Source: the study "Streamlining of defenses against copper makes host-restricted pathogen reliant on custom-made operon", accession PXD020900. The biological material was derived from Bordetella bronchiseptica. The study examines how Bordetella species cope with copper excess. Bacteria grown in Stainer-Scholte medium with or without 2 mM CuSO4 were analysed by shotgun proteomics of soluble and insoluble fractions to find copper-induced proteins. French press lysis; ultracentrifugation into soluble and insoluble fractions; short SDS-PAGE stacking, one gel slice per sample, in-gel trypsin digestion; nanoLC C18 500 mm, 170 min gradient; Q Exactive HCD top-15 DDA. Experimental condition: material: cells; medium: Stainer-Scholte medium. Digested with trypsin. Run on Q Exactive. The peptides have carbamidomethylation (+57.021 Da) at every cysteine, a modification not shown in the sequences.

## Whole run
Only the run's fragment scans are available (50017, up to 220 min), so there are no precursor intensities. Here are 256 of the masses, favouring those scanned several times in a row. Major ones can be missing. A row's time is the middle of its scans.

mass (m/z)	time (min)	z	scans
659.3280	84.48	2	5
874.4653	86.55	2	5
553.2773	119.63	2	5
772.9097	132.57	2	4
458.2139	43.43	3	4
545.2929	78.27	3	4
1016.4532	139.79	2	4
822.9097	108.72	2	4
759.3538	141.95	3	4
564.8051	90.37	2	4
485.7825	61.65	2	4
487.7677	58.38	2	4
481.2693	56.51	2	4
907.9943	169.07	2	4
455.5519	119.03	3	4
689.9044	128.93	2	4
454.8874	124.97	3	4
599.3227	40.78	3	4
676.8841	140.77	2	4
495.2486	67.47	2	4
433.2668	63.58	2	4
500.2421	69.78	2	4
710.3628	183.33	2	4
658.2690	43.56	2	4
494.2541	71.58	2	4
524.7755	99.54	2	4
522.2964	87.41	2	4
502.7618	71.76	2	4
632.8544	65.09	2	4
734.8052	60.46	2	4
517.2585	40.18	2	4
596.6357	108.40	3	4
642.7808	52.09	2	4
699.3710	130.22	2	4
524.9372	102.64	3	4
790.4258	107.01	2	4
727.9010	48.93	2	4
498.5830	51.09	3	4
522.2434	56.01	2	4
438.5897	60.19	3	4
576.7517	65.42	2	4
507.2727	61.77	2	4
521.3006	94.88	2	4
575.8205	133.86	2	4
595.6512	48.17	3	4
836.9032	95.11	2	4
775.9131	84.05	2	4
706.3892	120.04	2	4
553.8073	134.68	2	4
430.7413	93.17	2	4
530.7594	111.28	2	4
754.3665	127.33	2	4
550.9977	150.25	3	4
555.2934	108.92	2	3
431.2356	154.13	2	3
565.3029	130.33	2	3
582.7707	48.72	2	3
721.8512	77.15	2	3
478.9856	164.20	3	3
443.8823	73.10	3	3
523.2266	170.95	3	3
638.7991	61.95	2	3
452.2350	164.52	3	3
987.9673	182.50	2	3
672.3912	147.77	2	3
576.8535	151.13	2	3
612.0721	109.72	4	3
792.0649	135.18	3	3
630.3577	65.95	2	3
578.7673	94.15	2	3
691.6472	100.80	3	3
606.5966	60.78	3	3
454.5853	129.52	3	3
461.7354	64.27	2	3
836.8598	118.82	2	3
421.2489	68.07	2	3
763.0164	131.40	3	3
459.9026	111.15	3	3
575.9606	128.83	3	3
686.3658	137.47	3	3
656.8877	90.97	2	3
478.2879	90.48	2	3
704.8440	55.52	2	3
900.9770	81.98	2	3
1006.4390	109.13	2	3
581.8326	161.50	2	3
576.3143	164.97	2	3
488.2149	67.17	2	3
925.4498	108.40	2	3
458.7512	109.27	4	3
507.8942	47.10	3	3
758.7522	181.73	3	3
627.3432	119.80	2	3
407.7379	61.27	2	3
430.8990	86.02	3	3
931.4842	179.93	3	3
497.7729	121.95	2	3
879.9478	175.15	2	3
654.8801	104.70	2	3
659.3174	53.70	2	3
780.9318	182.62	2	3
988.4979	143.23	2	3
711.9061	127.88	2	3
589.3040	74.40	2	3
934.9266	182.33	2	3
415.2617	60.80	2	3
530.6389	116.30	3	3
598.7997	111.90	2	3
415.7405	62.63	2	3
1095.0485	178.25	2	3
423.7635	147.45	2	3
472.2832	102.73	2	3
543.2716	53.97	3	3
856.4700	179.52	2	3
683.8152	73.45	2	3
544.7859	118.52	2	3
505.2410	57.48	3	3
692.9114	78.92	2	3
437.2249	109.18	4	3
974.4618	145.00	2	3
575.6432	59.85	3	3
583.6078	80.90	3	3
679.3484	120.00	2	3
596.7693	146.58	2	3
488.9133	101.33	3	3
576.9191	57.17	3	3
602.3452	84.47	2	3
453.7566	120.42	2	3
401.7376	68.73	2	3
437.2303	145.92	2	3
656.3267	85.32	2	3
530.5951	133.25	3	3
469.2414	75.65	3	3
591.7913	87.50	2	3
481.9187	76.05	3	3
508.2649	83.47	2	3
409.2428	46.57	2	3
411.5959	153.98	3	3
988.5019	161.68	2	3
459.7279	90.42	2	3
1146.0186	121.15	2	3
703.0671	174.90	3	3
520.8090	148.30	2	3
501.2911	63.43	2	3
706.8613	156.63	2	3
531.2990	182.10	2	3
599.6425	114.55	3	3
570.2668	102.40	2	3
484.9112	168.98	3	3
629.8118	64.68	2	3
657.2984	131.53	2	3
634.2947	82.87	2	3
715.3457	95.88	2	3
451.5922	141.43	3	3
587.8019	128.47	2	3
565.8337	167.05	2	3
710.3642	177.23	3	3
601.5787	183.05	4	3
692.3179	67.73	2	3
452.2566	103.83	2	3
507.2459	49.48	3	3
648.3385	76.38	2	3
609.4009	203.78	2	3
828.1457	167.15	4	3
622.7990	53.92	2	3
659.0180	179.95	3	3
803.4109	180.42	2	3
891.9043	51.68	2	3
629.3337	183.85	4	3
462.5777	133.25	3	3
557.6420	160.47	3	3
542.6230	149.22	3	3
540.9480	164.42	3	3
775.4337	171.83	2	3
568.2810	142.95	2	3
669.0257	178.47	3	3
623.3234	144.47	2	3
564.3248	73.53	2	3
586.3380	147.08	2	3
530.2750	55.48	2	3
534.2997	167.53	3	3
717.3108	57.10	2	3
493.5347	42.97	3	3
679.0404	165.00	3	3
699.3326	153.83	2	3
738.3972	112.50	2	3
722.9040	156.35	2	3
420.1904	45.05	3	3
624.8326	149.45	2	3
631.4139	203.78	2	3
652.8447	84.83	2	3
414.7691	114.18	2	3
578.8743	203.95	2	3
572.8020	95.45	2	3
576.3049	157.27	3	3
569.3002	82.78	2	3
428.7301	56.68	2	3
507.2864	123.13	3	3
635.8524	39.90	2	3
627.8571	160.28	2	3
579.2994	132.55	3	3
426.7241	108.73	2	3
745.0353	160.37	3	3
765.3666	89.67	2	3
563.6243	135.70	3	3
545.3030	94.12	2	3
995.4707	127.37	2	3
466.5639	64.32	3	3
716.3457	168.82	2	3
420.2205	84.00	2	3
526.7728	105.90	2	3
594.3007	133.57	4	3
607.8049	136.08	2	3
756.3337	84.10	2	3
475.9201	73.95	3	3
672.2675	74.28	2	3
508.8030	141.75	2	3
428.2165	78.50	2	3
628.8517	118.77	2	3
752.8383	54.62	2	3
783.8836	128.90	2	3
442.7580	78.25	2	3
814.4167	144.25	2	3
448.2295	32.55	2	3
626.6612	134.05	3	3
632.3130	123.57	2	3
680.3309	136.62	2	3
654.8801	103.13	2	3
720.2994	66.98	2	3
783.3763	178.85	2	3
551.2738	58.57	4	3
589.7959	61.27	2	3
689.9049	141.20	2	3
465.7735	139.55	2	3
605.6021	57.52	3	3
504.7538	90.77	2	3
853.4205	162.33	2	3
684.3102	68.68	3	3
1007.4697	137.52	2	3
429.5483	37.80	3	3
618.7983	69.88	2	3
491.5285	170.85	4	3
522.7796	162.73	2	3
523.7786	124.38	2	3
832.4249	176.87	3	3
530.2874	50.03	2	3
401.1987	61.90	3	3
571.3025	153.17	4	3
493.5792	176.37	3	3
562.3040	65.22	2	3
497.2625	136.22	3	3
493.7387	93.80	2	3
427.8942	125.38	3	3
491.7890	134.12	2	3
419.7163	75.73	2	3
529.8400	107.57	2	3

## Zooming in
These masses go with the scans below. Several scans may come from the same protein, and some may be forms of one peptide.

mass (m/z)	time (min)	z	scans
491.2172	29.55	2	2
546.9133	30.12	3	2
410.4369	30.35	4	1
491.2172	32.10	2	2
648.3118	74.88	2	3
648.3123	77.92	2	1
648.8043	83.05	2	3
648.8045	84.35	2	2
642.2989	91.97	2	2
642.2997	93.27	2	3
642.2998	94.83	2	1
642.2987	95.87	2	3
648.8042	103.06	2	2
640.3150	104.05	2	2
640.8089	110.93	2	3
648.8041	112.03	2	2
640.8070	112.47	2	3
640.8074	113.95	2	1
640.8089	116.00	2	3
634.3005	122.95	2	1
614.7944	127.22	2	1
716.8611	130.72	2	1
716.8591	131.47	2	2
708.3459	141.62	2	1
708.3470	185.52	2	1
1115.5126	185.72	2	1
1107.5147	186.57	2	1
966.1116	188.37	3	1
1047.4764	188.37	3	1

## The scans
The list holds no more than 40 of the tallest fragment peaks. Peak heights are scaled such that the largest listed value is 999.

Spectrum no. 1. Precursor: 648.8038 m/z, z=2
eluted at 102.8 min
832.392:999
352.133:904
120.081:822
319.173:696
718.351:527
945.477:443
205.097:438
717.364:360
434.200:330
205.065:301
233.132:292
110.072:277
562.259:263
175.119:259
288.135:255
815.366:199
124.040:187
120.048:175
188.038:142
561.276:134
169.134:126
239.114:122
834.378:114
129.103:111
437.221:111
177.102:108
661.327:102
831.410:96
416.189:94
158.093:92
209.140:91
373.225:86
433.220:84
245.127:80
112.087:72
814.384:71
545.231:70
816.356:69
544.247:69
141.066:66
Peak identities: 175.119 y1 | 319.173 y3 | 434.200 y4 | 562.259 y5 | 661.327 y6 | 718.351 y7 | 832.392 y8 | 945.477 y9 | 205.097 b2 | 352.133 b3 | 158.093 y1-NH3 | 245.127 y2-NH3 | 416.189 y4-H2O | 544.247 y5-H2O | 545.231 y5-NH3 | 814.384 y8-H2O | 815.366 y8-NH3 | 288.135 b3-CH4SO | 177.102 a2 | 205.065 int(GM(ox)) | 112.087 immonium R-NH3 | 120.081 immonium F
Proposed peptide: FGM(ox)INGVQN(deam)GSR (near certain)

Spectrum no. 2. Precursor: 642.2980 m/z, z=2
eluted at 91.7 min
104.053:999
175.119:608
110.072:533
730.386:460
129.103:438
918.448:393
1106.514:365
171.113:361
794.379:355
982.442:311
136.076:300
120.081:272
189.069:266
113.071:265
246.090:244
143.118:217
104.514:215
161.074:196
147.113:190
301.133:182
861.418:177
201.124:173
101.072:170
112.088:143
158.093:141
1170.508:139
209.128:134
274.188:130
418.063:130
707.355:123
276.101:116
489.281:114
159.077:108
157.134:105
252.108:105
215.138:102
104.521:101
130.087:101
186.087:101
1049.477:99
Peak identities: 175.119 y1 | 274.188 y2 | 489.281 y4 | 707.355 y6 | 794.379 y7 | 982.442 y9 | 1170.508 y11 | 171.113 b2 | 158.093 y1-NH3 | 730.386 y7-CH4SO | 918.448 y9-CH4SO | 1106.514 y11-CH4SO | 143.118 a2 | 246.090 int(GMG) | 276.101 int(GMS) | 104.053 immonium M | 112.088 immonium R-NH3
Proposed peptide: IGMGMSAM(ox)NTVR (near certain)

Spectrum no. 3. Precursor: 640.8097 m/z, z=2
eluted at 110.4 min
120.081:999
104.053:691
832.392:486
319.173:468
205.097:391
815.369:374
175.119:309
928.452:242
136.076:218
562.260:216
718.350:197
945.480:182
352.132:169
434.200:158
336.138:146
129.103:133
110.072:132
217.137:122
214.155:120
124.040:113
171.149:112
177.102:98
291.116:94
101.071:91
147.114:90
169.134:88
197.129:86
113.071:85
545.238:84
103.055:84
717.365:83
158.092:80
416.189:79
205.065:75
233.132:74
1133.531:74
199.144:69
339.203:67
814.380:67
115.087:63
Compared with scan 1, this peptide measures about 15.99 Da lighter. Recurring here: scan 1's b2, y1, y3, y4, y5, y7, y8 and y9. Shifted by that mass: that scan's b3 to 336.138.
Peak identities: 175.119 y1 | 319.173 y3 | 434.200 y4 | 562.260 y5 | 718.350 y7 | 832.392 y8 | 945.480 y9 | 1133.531 y11 | 205.097 b2 | 336.138 b3 | 158.092 y1-NH3 | 416.189 y4-H2O | 545.238 y5-NH3 | 814.380 y8-H2O | 815.369 y8-NH3 | 928.452 y9-NH3 | 177.102 a2 | 101.071 immonium Q | 104.053 immonium M | 120.081 immonium F
Proposed peptide: FGMINGVQN(deam)GSR (near certain)

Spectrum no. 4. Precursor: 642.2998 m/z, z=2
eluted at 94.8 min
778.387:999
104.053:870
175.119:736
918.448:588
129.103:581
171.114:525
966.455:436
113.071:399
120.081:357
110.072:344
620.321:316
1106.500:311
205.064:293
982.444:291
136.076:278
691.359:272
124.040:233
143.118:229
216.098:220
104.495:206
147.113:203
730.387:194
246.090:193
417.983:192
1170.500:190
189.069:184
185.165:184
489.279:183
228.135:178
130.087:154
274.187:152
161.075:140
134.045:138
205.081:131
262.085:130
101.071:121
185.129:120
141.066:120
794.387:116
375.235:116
Same precursor as scan 2, but 3 min later. A modification may sit on another residue here, which would move the fragments between the two sites. The peaks in common include scan 2's b2, y1, y2, y4, y9 and y11.
Peak identities: 175.119 y1 | 274.187 y2 | 375.235 y3 | 489.279 y4 | 620.321 y5 | 691.359 y6 | 778.387 y7 | 982.444 y9 | 1170.500 y11 | 171.114 b2 | 918.448 y9-CH4SO | 143.118 a2 | 161.075 int(GM-CO) | 189.069 int(GM) | 205.064 int(GM(ox)) | 216.098 int(NT) | 246.090 int(MN) | 104.053 immonium M
Proposed peptide: IGMGM(ox)SAMNTVR (likely); alternatively IGM(ox)GMSAMNTVR (long shot)

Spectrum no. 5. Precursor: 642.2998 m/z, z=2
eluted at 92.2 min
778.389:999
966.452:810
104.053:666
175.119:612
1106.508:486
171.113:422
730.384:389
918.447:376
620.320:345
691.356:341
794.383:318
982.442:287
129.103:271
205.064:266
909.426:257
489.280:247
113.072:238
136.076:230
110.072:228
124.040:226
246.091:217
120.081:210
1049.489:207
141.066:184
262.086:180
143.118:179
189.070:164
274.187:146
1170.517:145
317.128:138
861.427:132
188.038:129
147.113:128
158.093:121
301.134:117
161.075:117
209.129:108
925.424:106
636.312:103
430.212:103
The same precursor as scan 2. A modification may sit on another residue here, which would move the fragments between the two sites. Recurring here: that scan's b2, y1, y2, y4, y9 and y11.
Peak identities: 175.119 y1 | 274.187 y2 | 489.280 y4 | 620.320 y5 | 691.356 y6 | 778.389 y7 | 925.424 y8 | 982.442 y9 | 1170.517 y11 | 171.113 b2 | 158.093 y1-NH3 | 861.427 y8-CH4SO | 918.447 y9-CH4SO | 1049.489 y10-CH4SO | 1106.508 y11-CH4SO | 143.118 a2 | 161.075 int(GM-CO) | 189.070 int(GM) | 205.064 int(GM(ox)) | 246.091 int(MN) | 317.128 int(AMN) | 104.053 immonium M
Proposed peptide: IGMGM(ox)SAMNTVR (toss-up); alternatively IGM(ox)GMSAMNTVR (toss-up)

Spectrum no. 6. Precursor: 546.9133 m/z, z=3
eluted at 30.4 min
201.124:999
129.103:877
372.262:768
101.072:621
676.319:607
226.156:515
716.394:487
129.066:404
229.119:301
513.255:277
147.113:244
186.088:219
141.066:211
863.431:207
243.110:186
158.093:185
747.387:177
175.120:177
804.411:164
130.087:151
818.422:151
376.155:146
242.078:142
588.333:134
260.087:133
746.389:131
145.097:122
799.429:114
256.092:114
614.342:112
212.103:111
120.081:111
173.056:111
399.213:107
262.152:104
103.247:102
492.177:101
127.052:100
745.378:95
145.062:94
Peak identities: 175.120 y1 | 262.152 y2 | 399.213 y3 | 513.255 y4 | 676.319 y5 | 804.411 y6 | 129.066 b2 | 243.110 b3 | 158.093 y1-NH3 | 101.072 a2 | 242.078 int(DGS-H2O) | 260.087 int(DGS) | 120.081 immonium F
Proposed peptide: GANADGSDFKYNHSR (near certain)

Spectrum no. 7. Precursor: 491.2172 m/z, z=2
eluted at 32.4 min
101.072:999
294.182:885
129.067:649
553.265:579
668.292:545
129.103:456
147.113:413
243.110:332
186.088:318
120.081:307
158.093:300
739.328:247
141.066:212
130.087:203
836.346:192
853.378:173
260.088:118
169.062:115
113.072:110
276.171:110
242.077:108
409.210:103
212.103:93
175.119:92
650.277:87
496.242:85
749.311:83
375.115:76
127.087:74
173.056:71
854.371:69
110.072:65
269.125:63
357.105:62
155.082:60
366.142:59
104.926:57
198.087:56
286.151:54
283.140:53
Against scan 6, this peptide measures about 657.30 Da lighter. Shared peaks include scan 6's b2 and b3. Shifted by that mass: that scan's y6 to 147.113 (y1 here).
Peak identities: 147.113 y1 | 294.182 y2 | 409.210 y3 | 496.242 y4 | 553.265 y5 | 668.292 y6 | 739.328 y7 | 853.378 y8 | 129.067 b2 | 243.110 b3 | 129.103 y1-H2O | 130.087 y1-NH3 | 276.171 y2-H2O | 650.277 y6-H2O | 836.346 y8-NH3 | 101.072 a2 | 158.093 int(AN-CO) | 173.056 int(DG) | 186.088 int(AN) | 242.077 int(DGS-H2O) | 260.088 int(DGS) | 375.115 int(DGSD) | 120.081 immonium F
Proposed peptide: GANADGSDFK (near certain)

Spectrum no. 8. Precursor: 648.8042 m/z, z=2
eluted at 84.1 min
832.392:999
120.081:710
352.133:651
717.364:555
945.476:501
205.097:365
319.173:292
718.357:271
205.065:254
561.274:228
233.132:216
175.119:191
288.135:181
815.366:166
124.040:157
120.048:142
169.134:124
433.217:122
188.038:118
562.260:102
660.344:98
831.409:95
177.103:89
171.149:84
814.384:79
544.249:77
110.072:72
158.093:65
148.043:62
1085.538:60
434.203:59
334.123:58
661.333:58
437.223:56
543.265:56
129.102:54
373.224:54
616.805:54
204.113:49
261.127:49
Same precursor as scan 1, but 19 min earlier. A modification may sit on another residue here, which would move the fragments between the two sites. The peaks in common include scan 1's b2, b3, y1, y3, y8 and y9.
Peak identities: 175.119 y1 | 319.173 y3 | 433.217 y4 | 561.274 y5 | 660.344 y6 | 717.364 y7 | 832.392 y8 | 945.476 y9 | 205.097 b2 | 352.133 b3 | 158.093 y1-NH3 | 543.265 y5-H2O | 544.249 y5-NH3 | 814.384 y8-H2O | 815.366 y8-NH3 | 1085.538 y11-CH4SO | 288.135 b3-CH4SO | 334.123 b3-H2O | 177.103 a2 | 616.805 p-CH4SO²⁺ | 205.065 int(GM(ox)) | 233.132 int(M(ox)I-CO) | 261.127 int(M(ox)I) | 120.081 immonium F
Proposed peptide: FGM(ox)IN(deam)GVQNGSR (near certain)

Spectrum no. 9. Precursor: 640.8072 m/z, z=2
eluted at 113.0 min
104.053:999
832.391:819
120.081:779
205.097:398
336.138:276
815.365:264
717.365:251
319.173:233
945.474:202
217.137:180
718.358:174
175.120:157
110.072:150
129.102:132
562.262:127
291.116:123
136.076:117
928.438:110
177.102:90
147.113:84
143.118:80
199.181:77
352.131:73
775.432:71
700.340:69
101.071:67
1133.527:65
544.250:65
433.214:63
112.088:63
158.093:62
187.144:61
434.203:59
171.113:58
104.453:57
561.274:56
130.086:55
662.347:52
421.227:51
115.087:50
Same precursor as scan 3, but 3 min later. A modification may sit on another residue here, which would move the fragments between the two sites. Shared peaks include scan 3's b2, b3, y1, y3, y8, y9 and y11.
Peak identities: 175.120 y1 | 319.173 y3 | 433.214 y4 | 561.274 y5 | 717.365 y7 | 832.391 y8 | 945.474 y9 | 1133.527 y11 | 205.097 b2 | 336.138 b3 | 158.093 y1-NH3 | 544.250 y5-NH3 | 700.340 y7-NH3 | 815.365 y8-NH3 | 177.102 a2 | 101.071 immonium Q | 104.053 immonium M | 112.088 immonium R-NH3 | 120.081 immonium F
Proposed peptide: FGMIN(deam)GVQNGSR (likely); alternatively FGMINGVQN(deam)GSR (long shot)

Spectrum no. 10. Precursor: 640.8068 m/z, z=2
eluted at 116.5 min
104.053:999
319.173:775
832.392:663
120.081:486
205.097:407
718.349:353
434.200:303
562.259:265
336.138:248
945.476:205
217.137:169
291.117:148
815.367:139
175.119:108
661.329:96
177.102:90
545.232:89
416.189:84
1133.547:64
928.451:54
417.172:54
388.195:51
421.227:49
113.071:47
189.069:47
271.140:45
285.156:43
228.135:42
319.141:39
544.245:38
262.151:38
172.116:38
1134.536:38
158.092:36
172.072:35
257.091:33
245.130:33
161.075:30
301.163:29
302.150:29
The same precursor as scan 3, but 6 min later. The peaks in common include that scan's y1, y3, y4, y5, y7, y8, y9 and y11.
Peak identities: 175.119 y1 | 262.151 y2 | 319.173 y3 | 434.200 y4 | 562.259 y5 | 661.329 y6 | 718.349 y7 | 832.392 y8 | 945.476 y9 | 1133.547 y11 | 205.097 b2 | 336.138 b3 | 158.092 y1-NH3 | 301.163 y3-H2O | 302.150 y3-NH3 | 416.189 y4-H2O | 417.172 y4-NH3 | 544.245 y5-H2O | 545.232 y5-NH3 | 815.367 y8-NH3 | 928.451 y9-NH3 | 177.102 a2 | 161.075 int(GM-CO) | 172.072 int(NG) | 189.069 int(GM) | 217.137 int(MI-CO) | 228.135 int(IN) | 245.130 int(MI) | 271.140 int(NGV) | 285.156 int(ING) | 104.053 immonium M | 120.081 immonium F
Proposed peptide: FGMINGVQN(deam)GSR (near certain)

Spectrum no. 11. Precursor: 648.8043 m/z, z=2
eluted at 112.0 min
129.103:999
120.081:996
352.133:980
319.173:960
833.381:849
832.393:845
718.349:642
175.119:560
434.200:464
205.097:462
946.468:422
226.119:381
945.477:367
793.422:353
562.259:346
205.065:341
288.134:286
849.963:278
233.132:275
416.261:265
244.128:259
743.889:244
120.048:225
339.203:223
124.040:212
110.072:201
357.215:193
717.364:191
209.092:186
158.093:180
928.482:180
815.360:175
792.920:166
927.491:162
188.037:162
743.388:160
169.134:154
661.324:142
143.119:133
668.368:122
The same precursor as scan 8, but 28 min later. A modification may sit on another residue here, which would move the fragments between the two sites. Recurring here: that scan's b2, b3, y1, y3, y8 and y9.
Peak identities: 175.119 y1 | 319.173 y3 | 434.200 y4 | 562.259 y5 | 661.324 y6 | 718.349 y7 | 832.393 y8 | 945.477 y9 | 205.097 b2 | 352.133 b3 | 158.093 y1-NH3 | 815.360 y8-NH3 | 288.134 b3-CH4SO | 205.065 int(GM(ox)) | 120.081 immonium F
Proposed peptide: FGM(ox)INGVQN(deam)GSR (near certain)

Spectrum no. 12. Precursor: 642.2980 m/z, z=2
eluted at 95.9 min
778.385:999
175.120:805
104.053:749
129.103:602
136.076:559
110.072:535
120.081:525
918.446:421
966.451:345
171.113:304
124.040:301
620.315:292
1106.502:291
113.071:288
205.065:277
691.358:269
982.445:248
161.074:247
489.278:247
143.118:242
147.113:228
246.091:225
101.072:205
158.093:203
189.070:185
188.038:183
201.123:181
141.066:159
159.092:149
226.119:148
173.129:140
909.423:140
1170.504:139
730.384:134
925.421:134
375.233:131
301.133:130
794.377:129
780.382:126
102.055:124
The same precursor as scan 2, but 4 min later. A modification may sit on another residue here, which would move the fragments between the two sites. Recurring here: scan 2's b2, y1, y4, y9 and y11.
Peak identities: 175.120 y1 | 375.233 y3 | 489.278 y4 | 620.315 y5 | 691.358 y6 | 778.385 y7 | 925.421 y8 | 982.445 y9 | 1170.504 y11 | 171.113 b2 | 158.093 y1-NH3 | 918.446 y9-CH4SO | 1106.502 y11-CH4SO | 143.118 a2 | 161.074 int(GM-CO) | 173.129 int(TV-CO) | 189.070 int(GM) | 201.123 int(TV) | 205.065 int(GM(ox)) | 246.091 int(MN) | 104.053 immonium M
Proposed peptide: IGMGM(ox)SAMNTVR (likely); alternatively IGM(ox)GMSAMNTVR (long shot)

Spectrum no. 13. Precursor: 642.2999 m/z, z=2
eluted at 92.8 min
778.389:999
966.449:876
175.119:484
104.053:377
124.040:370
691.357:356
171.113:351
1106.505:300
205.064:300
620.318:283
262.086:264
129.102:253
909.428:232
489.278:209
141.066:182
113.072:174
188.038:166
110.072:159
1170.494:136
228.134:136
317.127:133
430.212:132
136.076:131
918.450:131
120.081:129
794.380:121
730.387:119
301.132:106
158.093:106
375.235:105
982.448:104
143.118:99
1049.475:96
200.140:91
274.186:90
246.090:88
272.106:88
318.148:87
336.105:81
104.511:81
The same precursor as scan 2. A modification may sit on another residue here, which would move the fragments between the two sites. The peaks in common include scan 2's b2, y1, y2, y4 and y11.
Peak identities: 175.119 y1 | 274.186 y2 | 375.235 y3 | 489.278 y4 | 620.318 y5 | 691.357 y6 | 778.389 y7 | 909.428 y8 | 966.449 y9 | 1170.494 y11 | 171.113 b2 | 318.148 b3 | 158.093 y1-NH3 | 1106.505 y11-CH4SO | 143.118 a2 | 205.064 int(GM(ox)) | 246.090 int(MN) | 262.086 int(GM(ox)G) | 317.127 int(AMN) | 336.105 int(M(ox)GM) | 104.053 immonium M
Proposed peptide: IGM(ox)GMSAMNTVR (near certain)

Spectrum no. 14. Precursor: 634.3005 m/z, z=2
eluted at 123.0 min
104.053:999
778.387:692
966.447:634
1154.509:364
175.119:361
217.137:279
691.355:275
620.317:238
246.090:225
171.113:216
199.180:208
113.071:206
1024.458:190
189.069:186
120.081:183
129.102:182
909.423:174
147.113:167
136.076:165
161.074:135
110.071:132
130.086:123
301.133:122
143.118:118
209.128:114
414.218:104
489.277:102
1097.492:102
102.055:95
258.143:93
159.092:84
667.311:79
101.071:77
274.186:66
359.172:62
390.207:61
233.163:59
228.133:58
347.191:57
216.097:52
Against scan 2, this peptide measures about 15.99 Da lighter. The peaks in common include scan 2's b2, y1, y2 and y4. Moved by the same mass: scan 2's y6 to 691.355, y7 to 778.387, y9 to 966.447, y11 to 1154.509.
Peak identities: 175.119 y1 | 274.186 y2 | 489.277 y4 | 620.317 y5 | 691.355 y6 | 778.387 y7 | 909.423 y8 | 966.447 y9 | 1097.492 y10 | 1154.509 y11 | 171.113 b2 | 359.172 b4 | 143.118 a2 | 161.074 int(GM-CO) | 189.069 int(GM) | 216.097 int(NT) | 246.090 int(MN) | 104.053 immonium M
Proposed peptide: IGMGMSAMNTVR (near certain)

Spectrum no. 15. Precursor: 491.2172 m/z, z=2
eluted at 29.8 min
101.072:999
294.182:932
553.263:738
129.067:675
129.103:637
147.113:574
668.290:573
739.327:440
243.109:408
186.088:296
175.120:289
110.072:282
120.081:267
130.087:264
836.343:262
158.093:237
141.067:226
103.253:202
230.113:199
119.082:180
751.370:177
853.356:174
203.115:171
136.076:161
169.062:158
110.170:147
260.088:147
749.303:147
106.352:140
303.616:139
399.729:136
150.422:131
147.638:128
The same precursor as scan 7, but 3 min earlier. The peaks in common include scan 7's b2, b3, y1, y2, y5, y6 and y7.
Peak identities: 147.113 y1 | 294.182 y2 | 553.263 y5 | 668.290 y6 | 739.327 y7 | 129.067 b2 | 243.109 b3 | 129.103 y1-H2O | 130.087 y1-NH3 | 836.343 y8-NH3 | 101.072 a2 | 158.093 int(AN-CO) | 186.088 int(AN) | 260.088 int(DGS) | 120.081 immonium F
Proposed peptide: GANADGSDFK (near certain)

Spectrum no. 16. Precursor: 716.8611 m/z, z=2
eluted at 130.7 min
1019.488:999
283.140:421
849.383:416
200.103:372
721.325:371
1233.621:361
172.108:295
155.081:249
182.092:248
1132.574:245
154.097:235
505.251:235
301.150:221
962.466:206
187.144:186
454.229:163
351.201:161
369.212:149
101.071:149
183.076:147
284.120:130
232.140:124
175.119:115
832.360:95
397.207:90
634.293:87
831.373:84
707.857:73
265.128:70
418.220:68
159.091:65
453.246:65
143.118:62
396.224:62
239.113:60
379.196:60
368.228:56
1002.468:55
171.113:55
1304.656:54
Peak identities: 175.119 y1 | 232.140 y2 | 418.220 y3 | 505.251 y4 | 634.293 y5 | 721.325 y6 | 849.383 y7 | 962.466 y8 | 1019.488 y9 | 1132.574 y10 | 1233.621 y11 | 1304.656 y12 | 200.103 b2 | 301.150 b3 | 831.373 y7-H2O | 832.360 y7-NH3 | 1002.468 y9-NH3 | 182.092 b2-H2O | 183.076 b2-NH3 | 283.140 b3-H2O | 284.120 b3-NH3 | 396.224 b4-H2O | 397.207 b4-NH3 | 453.246 b5-H2O | 454.229 b5-NH3 | 101.071 a1 | 172.108 a2 | 707.857 p-H2O²⁺ | 143.118 int(IG-CO) | 171.113 int(IG) | 159.091 immonium W
Proposed peptide: QATIGLQSESWGR (near certain)

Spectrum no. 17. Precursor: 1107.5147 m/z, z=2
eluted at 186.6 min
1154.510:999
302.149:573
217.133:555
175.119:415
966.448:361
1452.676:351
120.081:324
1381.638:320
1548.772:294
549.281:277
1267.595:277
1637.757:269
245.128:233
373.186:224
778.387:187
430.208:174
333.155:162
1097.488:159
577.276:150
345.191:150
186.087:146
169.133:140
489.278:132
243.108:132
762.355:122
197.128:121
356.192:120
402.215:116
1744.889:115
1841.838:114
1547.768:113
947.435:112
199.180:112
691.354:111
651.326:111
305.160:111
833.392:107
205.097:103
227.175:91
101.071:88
Compared with scan 14, the neutral mass is about 946.43 Da heavier. Shared peaks include that scan's y1, y4, y6, y7, y9, y10 and y11.
Peak identities: 175.119 y1 | 489.278 y4 | 691.354 y6 | 778.387 y7 | 966.448 y9 | 1097.488 y10 | 1154.510 y11 | 1267.595 y12 | 1381.638 y13 | 1452.676 y14 | 1637.757 y16 | 1841.838 y18 | 245.128 b2 | 302.149 b3 | 373.186 b4 | 430.208 b5 | 577.276 b6 | 762.355 b8 | 833.392 b9 | 947.435 b10 | 217.133 a2 | 345.191 a4 | 402.215 a5 | 549.281 a6 | 186.087 int(GQ) | 205.097 int(FG) | 333.155 int(FGQ) | 356.192 int(ANIG) | 101.071 immonium Q | 120.081 immonium F
Proposed peptide: PFGAGFGQANIGMGMSAMNTVR (near certain)

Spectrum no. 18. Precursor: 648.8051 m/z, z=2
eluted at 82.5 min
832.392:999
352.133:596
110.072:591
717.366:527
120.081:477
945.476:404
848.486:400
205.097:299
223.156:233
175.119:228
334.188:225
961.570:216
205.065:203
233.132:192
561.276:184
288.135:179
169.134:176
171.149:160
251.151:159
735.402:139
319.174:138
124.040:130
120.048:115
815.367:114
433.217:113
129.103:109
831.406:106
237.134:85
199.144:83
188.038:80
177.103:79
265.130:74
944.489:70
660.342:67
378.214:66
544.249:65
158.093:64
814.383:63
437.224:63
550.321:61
The same precursor as scan 11, but 30 min earlier. A modification may sit on another residue here, which would move the fragments between the two sites. The peaks in common include that scan's b2, b3, y1, y3, y8 and y9.
Peak identities: 175.119 y1 | 319.174 y3 | 433.217 y4 | 561.276 y5 | 660.342 y6 | 717.366 y7 | 832.392 y8 | 945.476 y9 | 205.097 b2 | 352.133 b3 | 158.093 y1-NH3 | 544.249 y5-NH3 | 814.383 y8-H2O | 815.367 y8-NH3 | 288.135 b3-CH4SO | 177.103 a2 | 205.065 int(GM(ox)) | 120.081 immonium F
Proposed peptide: FGM(ox)IN(deam)GVQNGSR (near certain)

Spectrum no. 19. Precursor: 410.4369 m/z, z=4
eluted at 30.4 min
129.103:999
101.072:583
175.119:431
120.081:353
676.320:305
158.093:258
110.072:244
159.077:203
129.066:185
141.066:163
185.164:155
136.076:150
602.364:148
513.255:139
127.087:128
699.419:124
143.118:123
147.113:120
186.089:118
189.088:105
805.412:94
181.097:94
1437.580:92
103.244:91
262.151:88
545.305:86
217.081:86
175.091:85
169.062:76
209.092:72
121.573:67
Same neutral mass as scan 6, in a different charge state and at about the same time. The peaks in common include scan 6's b2, y1, y2, y4 and y5.
Peak identities: 175.119 y1 | 262.151 y2 | 513.255 y4 | 676.320 y5 | 129.066 b2 | 158.093 y1-NH3 | 101.072 a2 | 186.089 int(AN) | 110.072 immonium H | 120.081 immonium F | 136.076 immonium Y
Proposed peptide: GANADGSDFKYNHSR (very likely)

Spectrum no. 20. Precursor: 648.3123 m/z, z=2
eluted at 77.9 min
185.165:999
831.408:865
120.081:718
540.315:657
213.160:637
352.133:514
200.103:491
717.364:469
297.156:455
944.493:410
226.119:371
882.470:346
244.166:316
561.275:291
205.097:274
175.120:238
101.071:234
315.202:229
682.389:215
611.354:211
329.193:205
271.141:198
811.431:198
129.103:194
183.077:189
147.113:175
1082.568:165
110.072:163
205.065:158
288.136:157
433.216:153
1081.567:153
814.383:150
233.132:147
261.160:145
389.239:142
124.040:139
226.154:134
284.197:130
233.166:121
Compared with scan 1, this peptide measures about 0.98 Da lighter. The peaks in common include scan 1's b2, b3 and y1. Shifted by that mass: scan 1's y4 to 433.216, y5 to 561.275, y7 to 717.364, y8 to 831.408, y9 to 944.493.
Peak identities: 175.120 y1 | 433.216 y4 | 561.275 y5 | 717.364 y7 | 831.408 y8 | 944.493 y9 | 205.097 b2 | 352.133 b3 | 814.383 y8-NH3 | 288.136 b3-CH4SO | 271.141 int(NGV) | 101.071 immonium Q | 120.081 immonium F
Proposed peptide: FGM(ox)INGVQNGSR (near certain)
Probable second peptide in the scan: LVAQAEAAPQAPK [z=2] - 147.113 y1 | 213.160 b2 | 244.166 y2 | 284.197 b3 | 315.202 y3 | 540.315 y5 | 611.354 y6 | 682.389 y7 | 811.431 y8 | 882.470 y9 | 1081.567 y11

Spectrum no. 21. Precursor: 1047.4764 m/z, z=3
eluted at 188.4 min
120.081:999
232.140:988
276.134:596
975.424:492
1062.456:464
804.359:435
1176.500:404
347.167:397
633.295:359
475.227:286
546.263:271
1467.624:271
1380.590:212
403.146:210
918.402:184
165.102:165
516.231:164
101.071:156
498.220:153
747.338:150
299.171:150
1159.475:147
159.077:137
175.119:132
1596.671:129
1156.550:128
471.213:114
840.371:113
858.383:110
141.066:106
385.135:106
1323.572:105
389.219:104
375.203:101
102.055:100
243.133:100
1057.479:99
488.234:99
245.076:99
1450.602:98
Peak identities: 175.119 y1 | 232.140 y2 | 347.167 y3 | 475.227 y4 | 546.263 y5 | 633.295 y6 | 747.338 y7 | 804.359 y8 | 918.402 y9 | 975.424 y10 | 1062.456 y11 | 1176.500 y12 | 1323.572 y13 | 1380.590 y14 | 1467.624 y15 | 1596.671 y16 | 159.077 b2 | 403.146 b4 | 516.231 b5 | 858.383 b9 | 1057.479 b11 | 1156.550 b12 | 1159.475 y12-NH3 | 1450.602 y15-NH3 | 141.066 b2-H2O | 385.135 b4-H2O | 498.220 b5-H2O | 840.371 b9-H2O | 488.234 a5 | 243.133 int(LE) | 245.076 int(ED) | 276.134 int(FQ) | 299.171 int(GLQ) | 375.203 int(VFQ) | 389.219 int(FQL) | 101.071 immonium Q | 102.055 immonium E | 120.081 immonium F
Proposed peptide: GTEDLGDGLQAVFQLESGFNSGNGNSAQDGR (near certain)

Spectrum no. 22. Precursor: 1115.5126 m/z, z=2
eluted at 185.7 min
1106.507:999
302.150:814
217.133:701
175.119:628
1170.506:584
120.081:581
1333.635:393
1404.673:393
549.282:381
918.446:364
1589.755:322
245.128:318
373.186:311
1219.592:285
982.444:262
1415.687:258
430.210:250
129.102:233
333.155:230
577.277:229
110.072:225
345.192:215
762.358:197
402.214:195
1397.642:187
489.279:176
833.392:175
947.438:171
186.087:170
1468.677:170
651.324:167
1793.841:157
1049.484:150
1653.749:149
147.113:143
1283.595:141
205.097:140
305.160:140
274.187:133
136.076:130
Compared with scan 17, the neutral mass is about 16.00 Da heavier. Shared peaks include scan 17's b4, b5, b6, b8, b9, b10, y1 and y4. Moved by the same mass: scan 17's y9 to 982.444, y11 to 1170.506, y12 to 1283.595, y13 to 1397.642, y14 to 1468.677.
Peak identities: 175.119 y1 | 274.187 y2 | 489.279 y4 | 982.444 y9 | 1170.506 y11 | 1283.595 y12 | 1397.642 y13 | 1468.677 y14 | 1653.749 y16 | 245.128 b2 | 302.150 b3 | 373.186 b4 | 430.210 b5 | 577.277 b6 | 762.358 b8 | 833.392 b9 | 947.438 b10 | 918.446 y9-CH4SO | 1049.484 y10-CH4SO | 1219.592 y12-CH4SO | 1333.635 y13-CH4SO | 1404.673 y14-CH4SO | 1589.755 y16-CH4SO | 1793.841 y18-CH4SO | 217.133 a2 | 345.192 a4 | 402.214 a5 | 549.282 a6 | 1106.507 p-H2O²⁺ | 186.087 int(GQ) | 205.097 int(FG) | 333.155 int(FGQ) | 120.081 immonium F
Proposed peptide: PFGAGFGQANIGMGM(ox)SAMNTVR (likely); alternatively PFGAGFGQANIGMGMSAM(ox)NTVR (long shot)

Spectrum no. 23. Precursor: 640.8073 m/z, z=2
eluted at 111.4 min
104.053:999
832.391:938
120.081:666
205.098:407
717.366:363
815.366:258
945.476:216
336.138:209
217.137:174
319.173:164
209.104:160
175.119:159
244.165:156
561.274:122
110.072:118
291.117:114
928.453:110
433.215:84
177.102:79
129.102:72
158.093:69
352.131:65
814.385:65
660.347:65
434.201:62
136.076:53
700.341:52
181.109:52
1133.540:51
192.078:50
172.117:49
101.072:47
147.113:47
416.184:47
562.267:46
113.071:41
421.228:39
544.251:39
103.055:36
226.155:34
Same precursor as scan 10, but 5 min earlier. A modification may sit on another residue here, which would move the fragments between the two sites. The peaks in common include that scan's b2, b3, y1, y3, y8, y9 and y11.
Peak identities: 175.119 y1 | 319.173 y3 | 433.215 y4 | 561.274 y5 | 660.347 y6 | 717.366 y7 | 832.391 y8 | 945.476 y9 | 1133.540 y11 | 205.098 b2 | 336.138 b3 | 158.093 y1-NH3 | 544.251 y5-NH3 | 700.341 y7-NH3 | 814.385 y8-H2O | 815.366 y8-NH3 | 928.453 y9-NH3 | 177.102 a2 | 101.072 immonium Q | 104.053 immonium M | 120.081 immonium F
Proposed peptide: FGMIN(deam)GVQNGSR (near certain)

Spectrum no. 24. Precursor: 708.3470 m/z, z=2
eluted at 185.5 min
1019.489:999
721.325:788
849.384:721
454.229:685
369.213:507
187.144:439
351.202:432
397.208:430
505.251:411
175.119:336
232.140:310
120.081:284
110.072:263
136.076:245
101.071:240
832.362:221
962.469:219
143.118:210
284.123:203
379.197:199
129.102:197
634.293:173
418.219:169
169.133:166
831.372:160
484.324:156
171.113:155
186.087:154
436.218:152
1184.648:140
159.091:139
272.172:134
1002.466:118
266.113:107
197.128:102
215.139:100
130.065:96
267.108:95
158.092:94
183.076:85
Compared with scan 16, this peptide measures about 17.03 Da lighter. Shared peaks include scan 16's y2, y3, y4, y5, y6, y7, y8 and y9. Shifted by that mass: that scan's b2 to 183.076, b3 to 284.123.
Peak identities: 175.119 y1 | 232.140 y2 | 418.219 y3 | 505.251 y4 | 634.293 y5 | 721.325 y6 | 849.384 y7 | 962.469 y8 | 1019.489 y9 | 183.076 b2 | 284.123 b3 | 397.208 b4 | 454.229 b5 | 158.092 y1-NH3 | 831.372 y7-H2O | 832.362 y7-NH3 | 1002.466 y9-NH3 | 266.113 b3-H2O | 379.197 b4-H2O | 436.218 b5-H2O | 369.213 a4 | 143.118 int(IG-CO) | 171.113 int(IG) | 187.144 int(TI-CO) | 197.128 int(TI-H2O) | 215.139 int(TI) | 101.071 immonium Q | 159.091 immonium W
Proposed peptide: (pyro)-QATIGLQSESWGR (near certain)

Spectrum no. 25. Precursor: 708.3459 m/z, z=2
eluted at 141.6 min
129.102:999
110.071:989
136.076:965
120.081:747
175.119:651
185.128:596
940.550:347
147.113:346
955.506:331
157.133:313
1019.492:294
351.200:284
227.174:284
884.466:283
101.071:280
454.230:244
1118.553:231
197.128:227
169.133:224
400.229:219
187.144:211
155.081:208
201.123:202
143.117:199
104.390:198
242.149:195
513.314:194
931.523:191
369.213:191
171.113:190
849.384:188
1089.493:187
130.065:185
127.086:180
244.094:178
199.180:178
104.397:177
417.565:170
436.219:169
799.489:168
Same precursor as scan 24, but 44 min earlier. Recurring here: that scan's b5, y1, y7 and y9.
Peak identities: 175.119 y1 | 849.384 y7 | 1019.492 y9 | 454.230 b5 | 436.219 b5-H2O | 155.081 a2 | 101.071 immonium Q
Proposed peptide: (pyro)-QATIGLQSESWGR (very likely)

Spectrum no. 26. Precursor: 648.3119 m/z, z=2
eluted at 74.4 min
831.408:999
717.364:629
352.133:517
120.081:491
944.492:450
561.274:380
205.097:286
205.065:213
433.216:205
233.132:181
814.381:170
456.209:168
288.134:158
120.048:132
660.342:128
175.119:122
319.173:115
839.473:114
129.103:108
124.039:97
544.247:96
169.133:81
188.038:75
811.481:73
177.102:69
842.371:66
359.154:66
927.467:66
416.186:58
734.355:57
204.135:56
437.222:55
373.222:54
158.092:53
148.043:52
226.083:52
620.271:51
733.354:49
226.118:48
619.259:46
Same precursor as scan 20, but 4 min earlier. Shared peaks include scan 20's b2, b3, y1, y4, y5, y7, y8 and y9.
Peak identities: 175.119 y1 | 319.173 y3 | 433.216 y4 | 561.274 y5 | 660.342 y6 | 717.364 y7 | 831.408 y8 | 944.492 y9 | 205.097 b2 | 352.133 b3 | 158.092 y1-NH3 | 416.186 y4-NH3 | 544.247 y5-NH3 | 814.381 y8-NH3 | 927.467 y9-NH3 | 288.134 b3-CH4SO | 619.259 b6-NH3 | 177.102 a2 | 205.065 int(GM(ox)) | 120.081 immonium F
Proposed peptide: FGM(ox)INGVQNGSR (near certain)

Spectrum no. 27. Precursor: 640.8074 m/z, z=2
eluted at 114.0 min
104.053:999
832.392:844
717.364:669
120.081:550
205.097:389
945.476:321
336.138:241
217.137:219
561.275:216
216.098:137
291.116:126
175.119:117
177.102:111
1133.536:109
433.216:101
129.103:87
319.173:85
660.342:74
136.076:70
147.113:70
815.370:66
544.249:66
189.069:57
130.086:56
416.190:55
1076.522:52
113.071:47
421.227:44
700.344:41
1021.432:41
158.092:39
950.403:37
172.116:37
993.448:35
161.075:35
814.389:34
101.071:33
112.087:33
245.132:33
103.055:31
Same precursor as scan 23, but 3 min later. Shared peaks include that scan's y3, y4, y5, y6, y7, y8, y9 and y11.
Peak identities: 175.119 y1 | 319.173 y3 | 433.216 y4 | 561.275 y5 | 660.342 y6 | 717.364 y7 | 832.392 y8 | 945.476 y9 | 1076.522 y10 | 1133.536 y11 | 205.097 b2 | 336.138 b3 | 158.092 y1-NH3 | 416.190 y4-NH3 | 544.249 y5-NH3 | 700.344 y7-NH3 | 814.389 y8-H2O | 815.370 y8-NH3 | 177.102 a2 | 161.075 int(GM-CO) | 189.069 int(GM) | 217.137 int(MI-CO) | 245.132 int(MI) | 101.071 immonium Q | 104.053 immonium M | 112.087 immonium R-NH3 | 120.081 immonium F
Proposed peptide: FGMIN(deam)GVQNGSR (near certain)

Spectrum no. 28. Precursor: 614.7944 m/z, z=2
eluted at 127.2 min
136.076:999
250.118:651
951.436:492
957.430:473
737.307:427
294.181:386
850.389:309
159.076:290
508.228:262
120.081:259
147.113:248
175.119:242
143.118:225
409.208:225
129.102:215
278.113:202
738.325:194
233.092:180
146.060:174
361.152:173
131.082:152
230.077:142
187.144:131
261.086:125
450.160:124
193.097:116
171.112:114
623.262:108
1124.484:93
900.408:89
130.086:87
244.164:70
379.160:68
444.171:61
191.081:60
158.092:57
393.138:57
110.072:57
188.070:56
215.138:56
Peak identities: 147.113 y1 | 294.181 y2 | 409.208 y3 | 900.408 y7 | 957.430 y8 | 159.076 b2 | 129.102 y1-H2O | 130.086 y1-NH3 | 131.082 a2 | 244.164 a3 | 393.138 int(YND) | 444.171 int(NDVD) | 450.160 int(GYND) | 120.081 immonium F | 136.076 immonium Y
Proposed peptide: TGIGYNDVDFK (near certain)

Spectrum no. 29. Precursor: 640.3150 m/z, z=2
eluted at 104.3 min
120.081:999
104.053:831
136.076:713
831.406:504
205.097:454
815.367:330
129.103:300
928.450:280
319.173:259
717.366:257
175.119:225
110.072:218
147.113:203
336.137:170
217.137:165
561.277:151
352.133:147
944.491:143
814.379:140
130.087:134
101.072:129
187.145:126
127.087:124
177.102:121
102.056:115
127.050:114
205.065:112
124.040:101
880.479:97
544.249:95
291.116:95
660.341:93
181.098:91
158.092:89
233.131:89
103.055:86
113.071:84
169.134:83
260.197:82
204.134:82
Compared with scan 10, the neutral mass is about 0.98 Da lighter. Shared peaks include scan 10's b2, b3, y1 and y3. Shifted by that mass: that scan's y5 to 561.277, y6 to 660.341, y7 to 717.366, y8 to 831.406, y9 to 944.491.
Peak identities: 175.119 y1 | 319.173 y3 | 561.277 y5 | 660.341 y6 | 717.366 y7 | 831.406 y8 | 944.491 y9 | 205.097 b2 | 336.137 b3 | 158.092 y1-NH3 | 544.249 y5-NH3 | 814.379 y8-NH3 | 177.102 a2 | 101.072 immonium Q | 104.053 immonium M | 120.081 immonium F
Proposed peptide: FGMINGVQNGSR (near certain)

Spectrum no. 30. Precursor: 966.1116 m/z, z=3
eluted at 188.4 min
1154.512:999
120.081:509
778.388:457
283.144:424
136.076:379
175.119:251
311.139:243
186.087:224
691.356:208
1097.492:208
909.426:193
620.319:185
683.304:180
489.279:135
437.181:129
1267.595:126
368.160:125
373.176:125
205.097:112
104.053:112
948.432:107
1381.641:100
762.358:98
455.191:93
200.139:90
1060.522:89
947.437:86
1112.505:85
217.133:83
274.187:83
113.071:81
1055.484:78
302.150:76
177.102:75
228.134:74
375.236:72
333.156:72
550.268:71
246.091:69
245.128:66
Compared with scan 17, the neutral mass is about 682.30 Da heavier. The peaks in common include that scan's y1, y4, y6, y7, y10, y11, y12 and y13. Moved by the same mass: that scan's b4 to 1055.484 (b10 here), b5 to 1112.505 (b11 here).
Peak identities: 175.119 y1 | 274.187 y2 | 375.236 y3 | 489.279 y4 | 620.319 y5 | 691.356 y6 | 778.388 y7 | 909.426 y8 | 1097.492 y10 | 1154.512 y11 | 1267.595 y12 | 1381.641 y13 | 311.139 b2 | 368.160 b3 | 455.191 b4 | 683.304 b6 | 1055.484 b10 | 1112.505 b11 | 302.150 y5-NH3²⁺ | 948.432 y9-H2O | 437.181 b4-H2O | 550.268 b5-H2O | 283.144 a2 | 177.102 int(FG-CO) | 186.087 int(GQ) | 200.139 int(NI-CO) | 205.097 int(FG) | 217.133 int(PF-CO) | 228.134 int(NI) | 245.128 int(PF) | 246.091 int(MN) | 333.156 int(FGQ) | 104.053 immonium M | 120.081 immonium F | 136.076 immonium Y
Proposed peptide: YFGSIDPFGAGFGQANIGMGMSAMNTVR (near certain)

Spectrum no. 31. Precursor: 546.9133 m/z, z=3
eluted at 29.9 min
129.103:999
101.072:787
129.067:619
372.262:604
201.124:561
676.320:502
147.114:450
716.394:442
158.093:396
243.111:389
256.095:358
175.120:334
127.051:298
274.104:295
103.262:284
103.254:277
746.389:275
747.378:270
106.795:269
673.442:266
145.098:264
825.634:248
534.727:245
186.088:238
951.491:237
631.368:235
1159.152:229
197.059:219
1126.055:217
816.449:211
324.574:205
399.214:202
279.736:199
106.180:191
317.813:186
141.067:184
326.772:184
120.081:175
Same precursor as scan 6. Recurring here: scan 6's b2, b3, y1, y3 and y5.
Peak identities: 175.120 y1 | 399.214 y3 | 676.320 y5 | 951.491 y7 | 129.067 b2 | 243.111 b3 | 158.093 y1-NH3 | 101.072 a2 | 120.081 immonium F
Proposed peptide: GANADGSDFKYNHSR (very likely)

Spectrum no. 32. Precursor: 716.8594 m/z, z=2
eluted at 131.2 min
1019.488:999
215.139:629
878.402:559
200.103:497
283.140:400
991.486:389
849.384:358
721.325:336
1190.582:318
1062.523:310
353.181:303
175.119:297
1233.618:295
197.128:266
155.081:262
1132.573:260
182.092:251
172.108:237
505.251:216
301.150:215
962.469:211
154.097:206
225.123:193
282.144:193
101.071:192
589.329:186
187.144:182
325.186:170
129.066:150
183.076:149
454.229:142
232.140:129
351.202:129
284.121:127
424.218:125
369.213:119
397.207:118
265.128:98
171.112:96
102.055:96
The same precursor as scan 16. Recurring here: that scan's y2, y4, y6, y7, y8, y9, y10 and y11.
Peak identities: 175.119 y1 | 232.140 y2 | 505.251 y4 | 721.325 y6 | 849.384 y7 | 962.469 y8 | 1019.488 y9 | 1132.573 y10 | 1233.618 y11 | 200.103 b2 | 301.150 b3 | 182.092 b2-H2O | 183.076 b2-NH3 | 283.140 b3-H2O | 284.121 b3-NH3 | 397.207 b4-NH3 | 454.229 b5-NH3 | 101.071 a1 | 172.108 a2 | 171.112 int(IG) | 187.144 int(TI-CO) | 197.128 int(TI-H2O) | 215.139 int(TI) | 102.055 immonium E
Proposed peptide: QATIGLQSESWGR (near certain)
Probable second peptide in the scan: EIGAALCESEVVR [z=2] - 589.329 y5 | 878.402 y7 | 991.486 y8 | 1062.523 y9 | 1190.582 y11

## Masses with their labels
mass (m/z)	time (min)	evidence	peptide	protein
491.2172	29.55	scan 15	GANADGSDFK	Outer membrane porin protein (A0A0H3LZ68)
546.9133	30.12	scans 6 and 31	GANADGSDFKYNHSR	Outer membrane porin protein (A0A0H3LZ68)
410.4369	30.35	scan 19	GANADGSDFKYNHSR	Outer membrane porin protein (A0A0H3LZ68)
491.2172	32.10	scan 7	GANADGSDFK	Outer membrane porin protein (A0A0H3LZ68)
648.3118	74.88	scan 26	FGM(ox)INGVQNGSR	Outer membrane porin protein (A0A0H3LZ68)
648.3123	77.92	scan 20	FGM(ox)INGVQNGSR	Outer membrane porin protein (A0A0H3LZ68)
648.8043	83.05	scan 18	FGM(ox)IN(deam)GVQNGSR	Outer membrane porin protein (A0A0H3LZ68)
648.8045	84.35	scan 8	FGM(ox)IN(deam)GVQNGSR	Outer membrane porin protein (A0A0H3LZ68)
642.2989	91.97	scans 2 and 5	IGMGMSAM(ox)NTVR	Outer membrane porin protein (A0A0H3LZ68)
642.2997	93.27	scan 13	IGM(ox)GMSAMNTVR	Outer membrane porin protein (A0A0H3LZ68)
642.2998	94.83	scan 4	IGMGM(ox)SAMNTVR (site uncertain)	Outer membrane porin protein (A0A0H3LZ68)
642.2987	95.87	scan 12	IGMGM(ox)SAMNTVR (site uncertain)	Outer membrane porin protein (A0A0H3LZ68)
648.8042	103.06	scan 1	FGM(ox)INGVQN(deam)GSR	Outer membrane porin protein (A0A0H3LZ68)
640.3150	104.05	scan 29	FGMINGVQNGSR	Outer membrane porin protein (A0A0H3LZ68)
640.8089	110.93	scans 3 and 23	FGMIN(deam)GVQNGSR	Outer membrane porin protein (A0A0H3LZ68)
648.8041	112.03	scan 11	FGM(ox)INGVQN(deam)GSR	Outer membrane porin protein (A0A0H3LZ68)
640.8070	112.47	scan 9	FGMIN(deam)GVQNGSR (site uncertain)	Outer membrane porin protein (A0A0H3LZ68)
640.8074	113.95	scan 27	FGMIN(deam)GVQNGSR	Outer membrane porin protein (A0A0H3LZ68)
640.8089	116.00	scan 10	FGMINGVQN(deam)GSR	Outer membrane porin protein (A0A0H3LZ68)
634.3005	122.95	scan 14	IGMGMSAMNTVR	Outer membrane porin protein (A0A0H3LZ68)
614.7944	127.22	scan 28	TGIGYNDVDFK	Outer membrane porin protein (A0A0H3LZ68)
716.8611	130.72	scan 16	QATIGLQSESWGR	Outer membrane porin protein (A0A0H3LZ68)
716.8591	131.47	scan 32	QATIGLQSESWGR	Outer membrane porin protein (A0A0H3LZ68)
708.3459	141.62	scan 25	(pyro)-QATIGLQSESWGR	Outer membrane porin protein (A0A0H3LZ68)
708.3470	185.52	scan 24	(pyro)-QATIGLQSESWGR	Outer membrane porin protein (A0A0H3LZ68)
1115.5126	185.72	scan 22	PFGAGFGQANIGMGM(ox)SAMNTVR (site uncertain)	Outer membrane porin protein (A0A0H3LZ68)
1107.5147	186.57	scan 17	PFGAGFGQANIGMGMSAMNTVR	Outer membrane porin protein (A0A0H3LZ68)
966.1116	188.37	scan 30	YFGSIDPFGAGFGQANIGMGMSAMNTVR	Outer membrane porin protein (A0A0H3LZ68)
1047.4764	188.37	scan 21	GTEDLGDGLQAVFQLESGFNSGNGNSAQDGR	Outer membrane porin protein (A0A0H3LZ68)

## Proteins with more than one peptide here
- Scans 1, 2, 3, 4, 5, 6, 7, 8, 9, 10, 11, 12, 13, 14, 15, 16, 17, 18, 19, 20, 21, 22, 23, 24, 25, 26, 27, 28, 29, 30, 31 and 32: 9 peptides of Outer membrane porin protein (BB3842, A0A0H3LZ68). These scans cover residues 32-42, 45-71, 76-106, 111-123 and 136-163 of its 388 residues.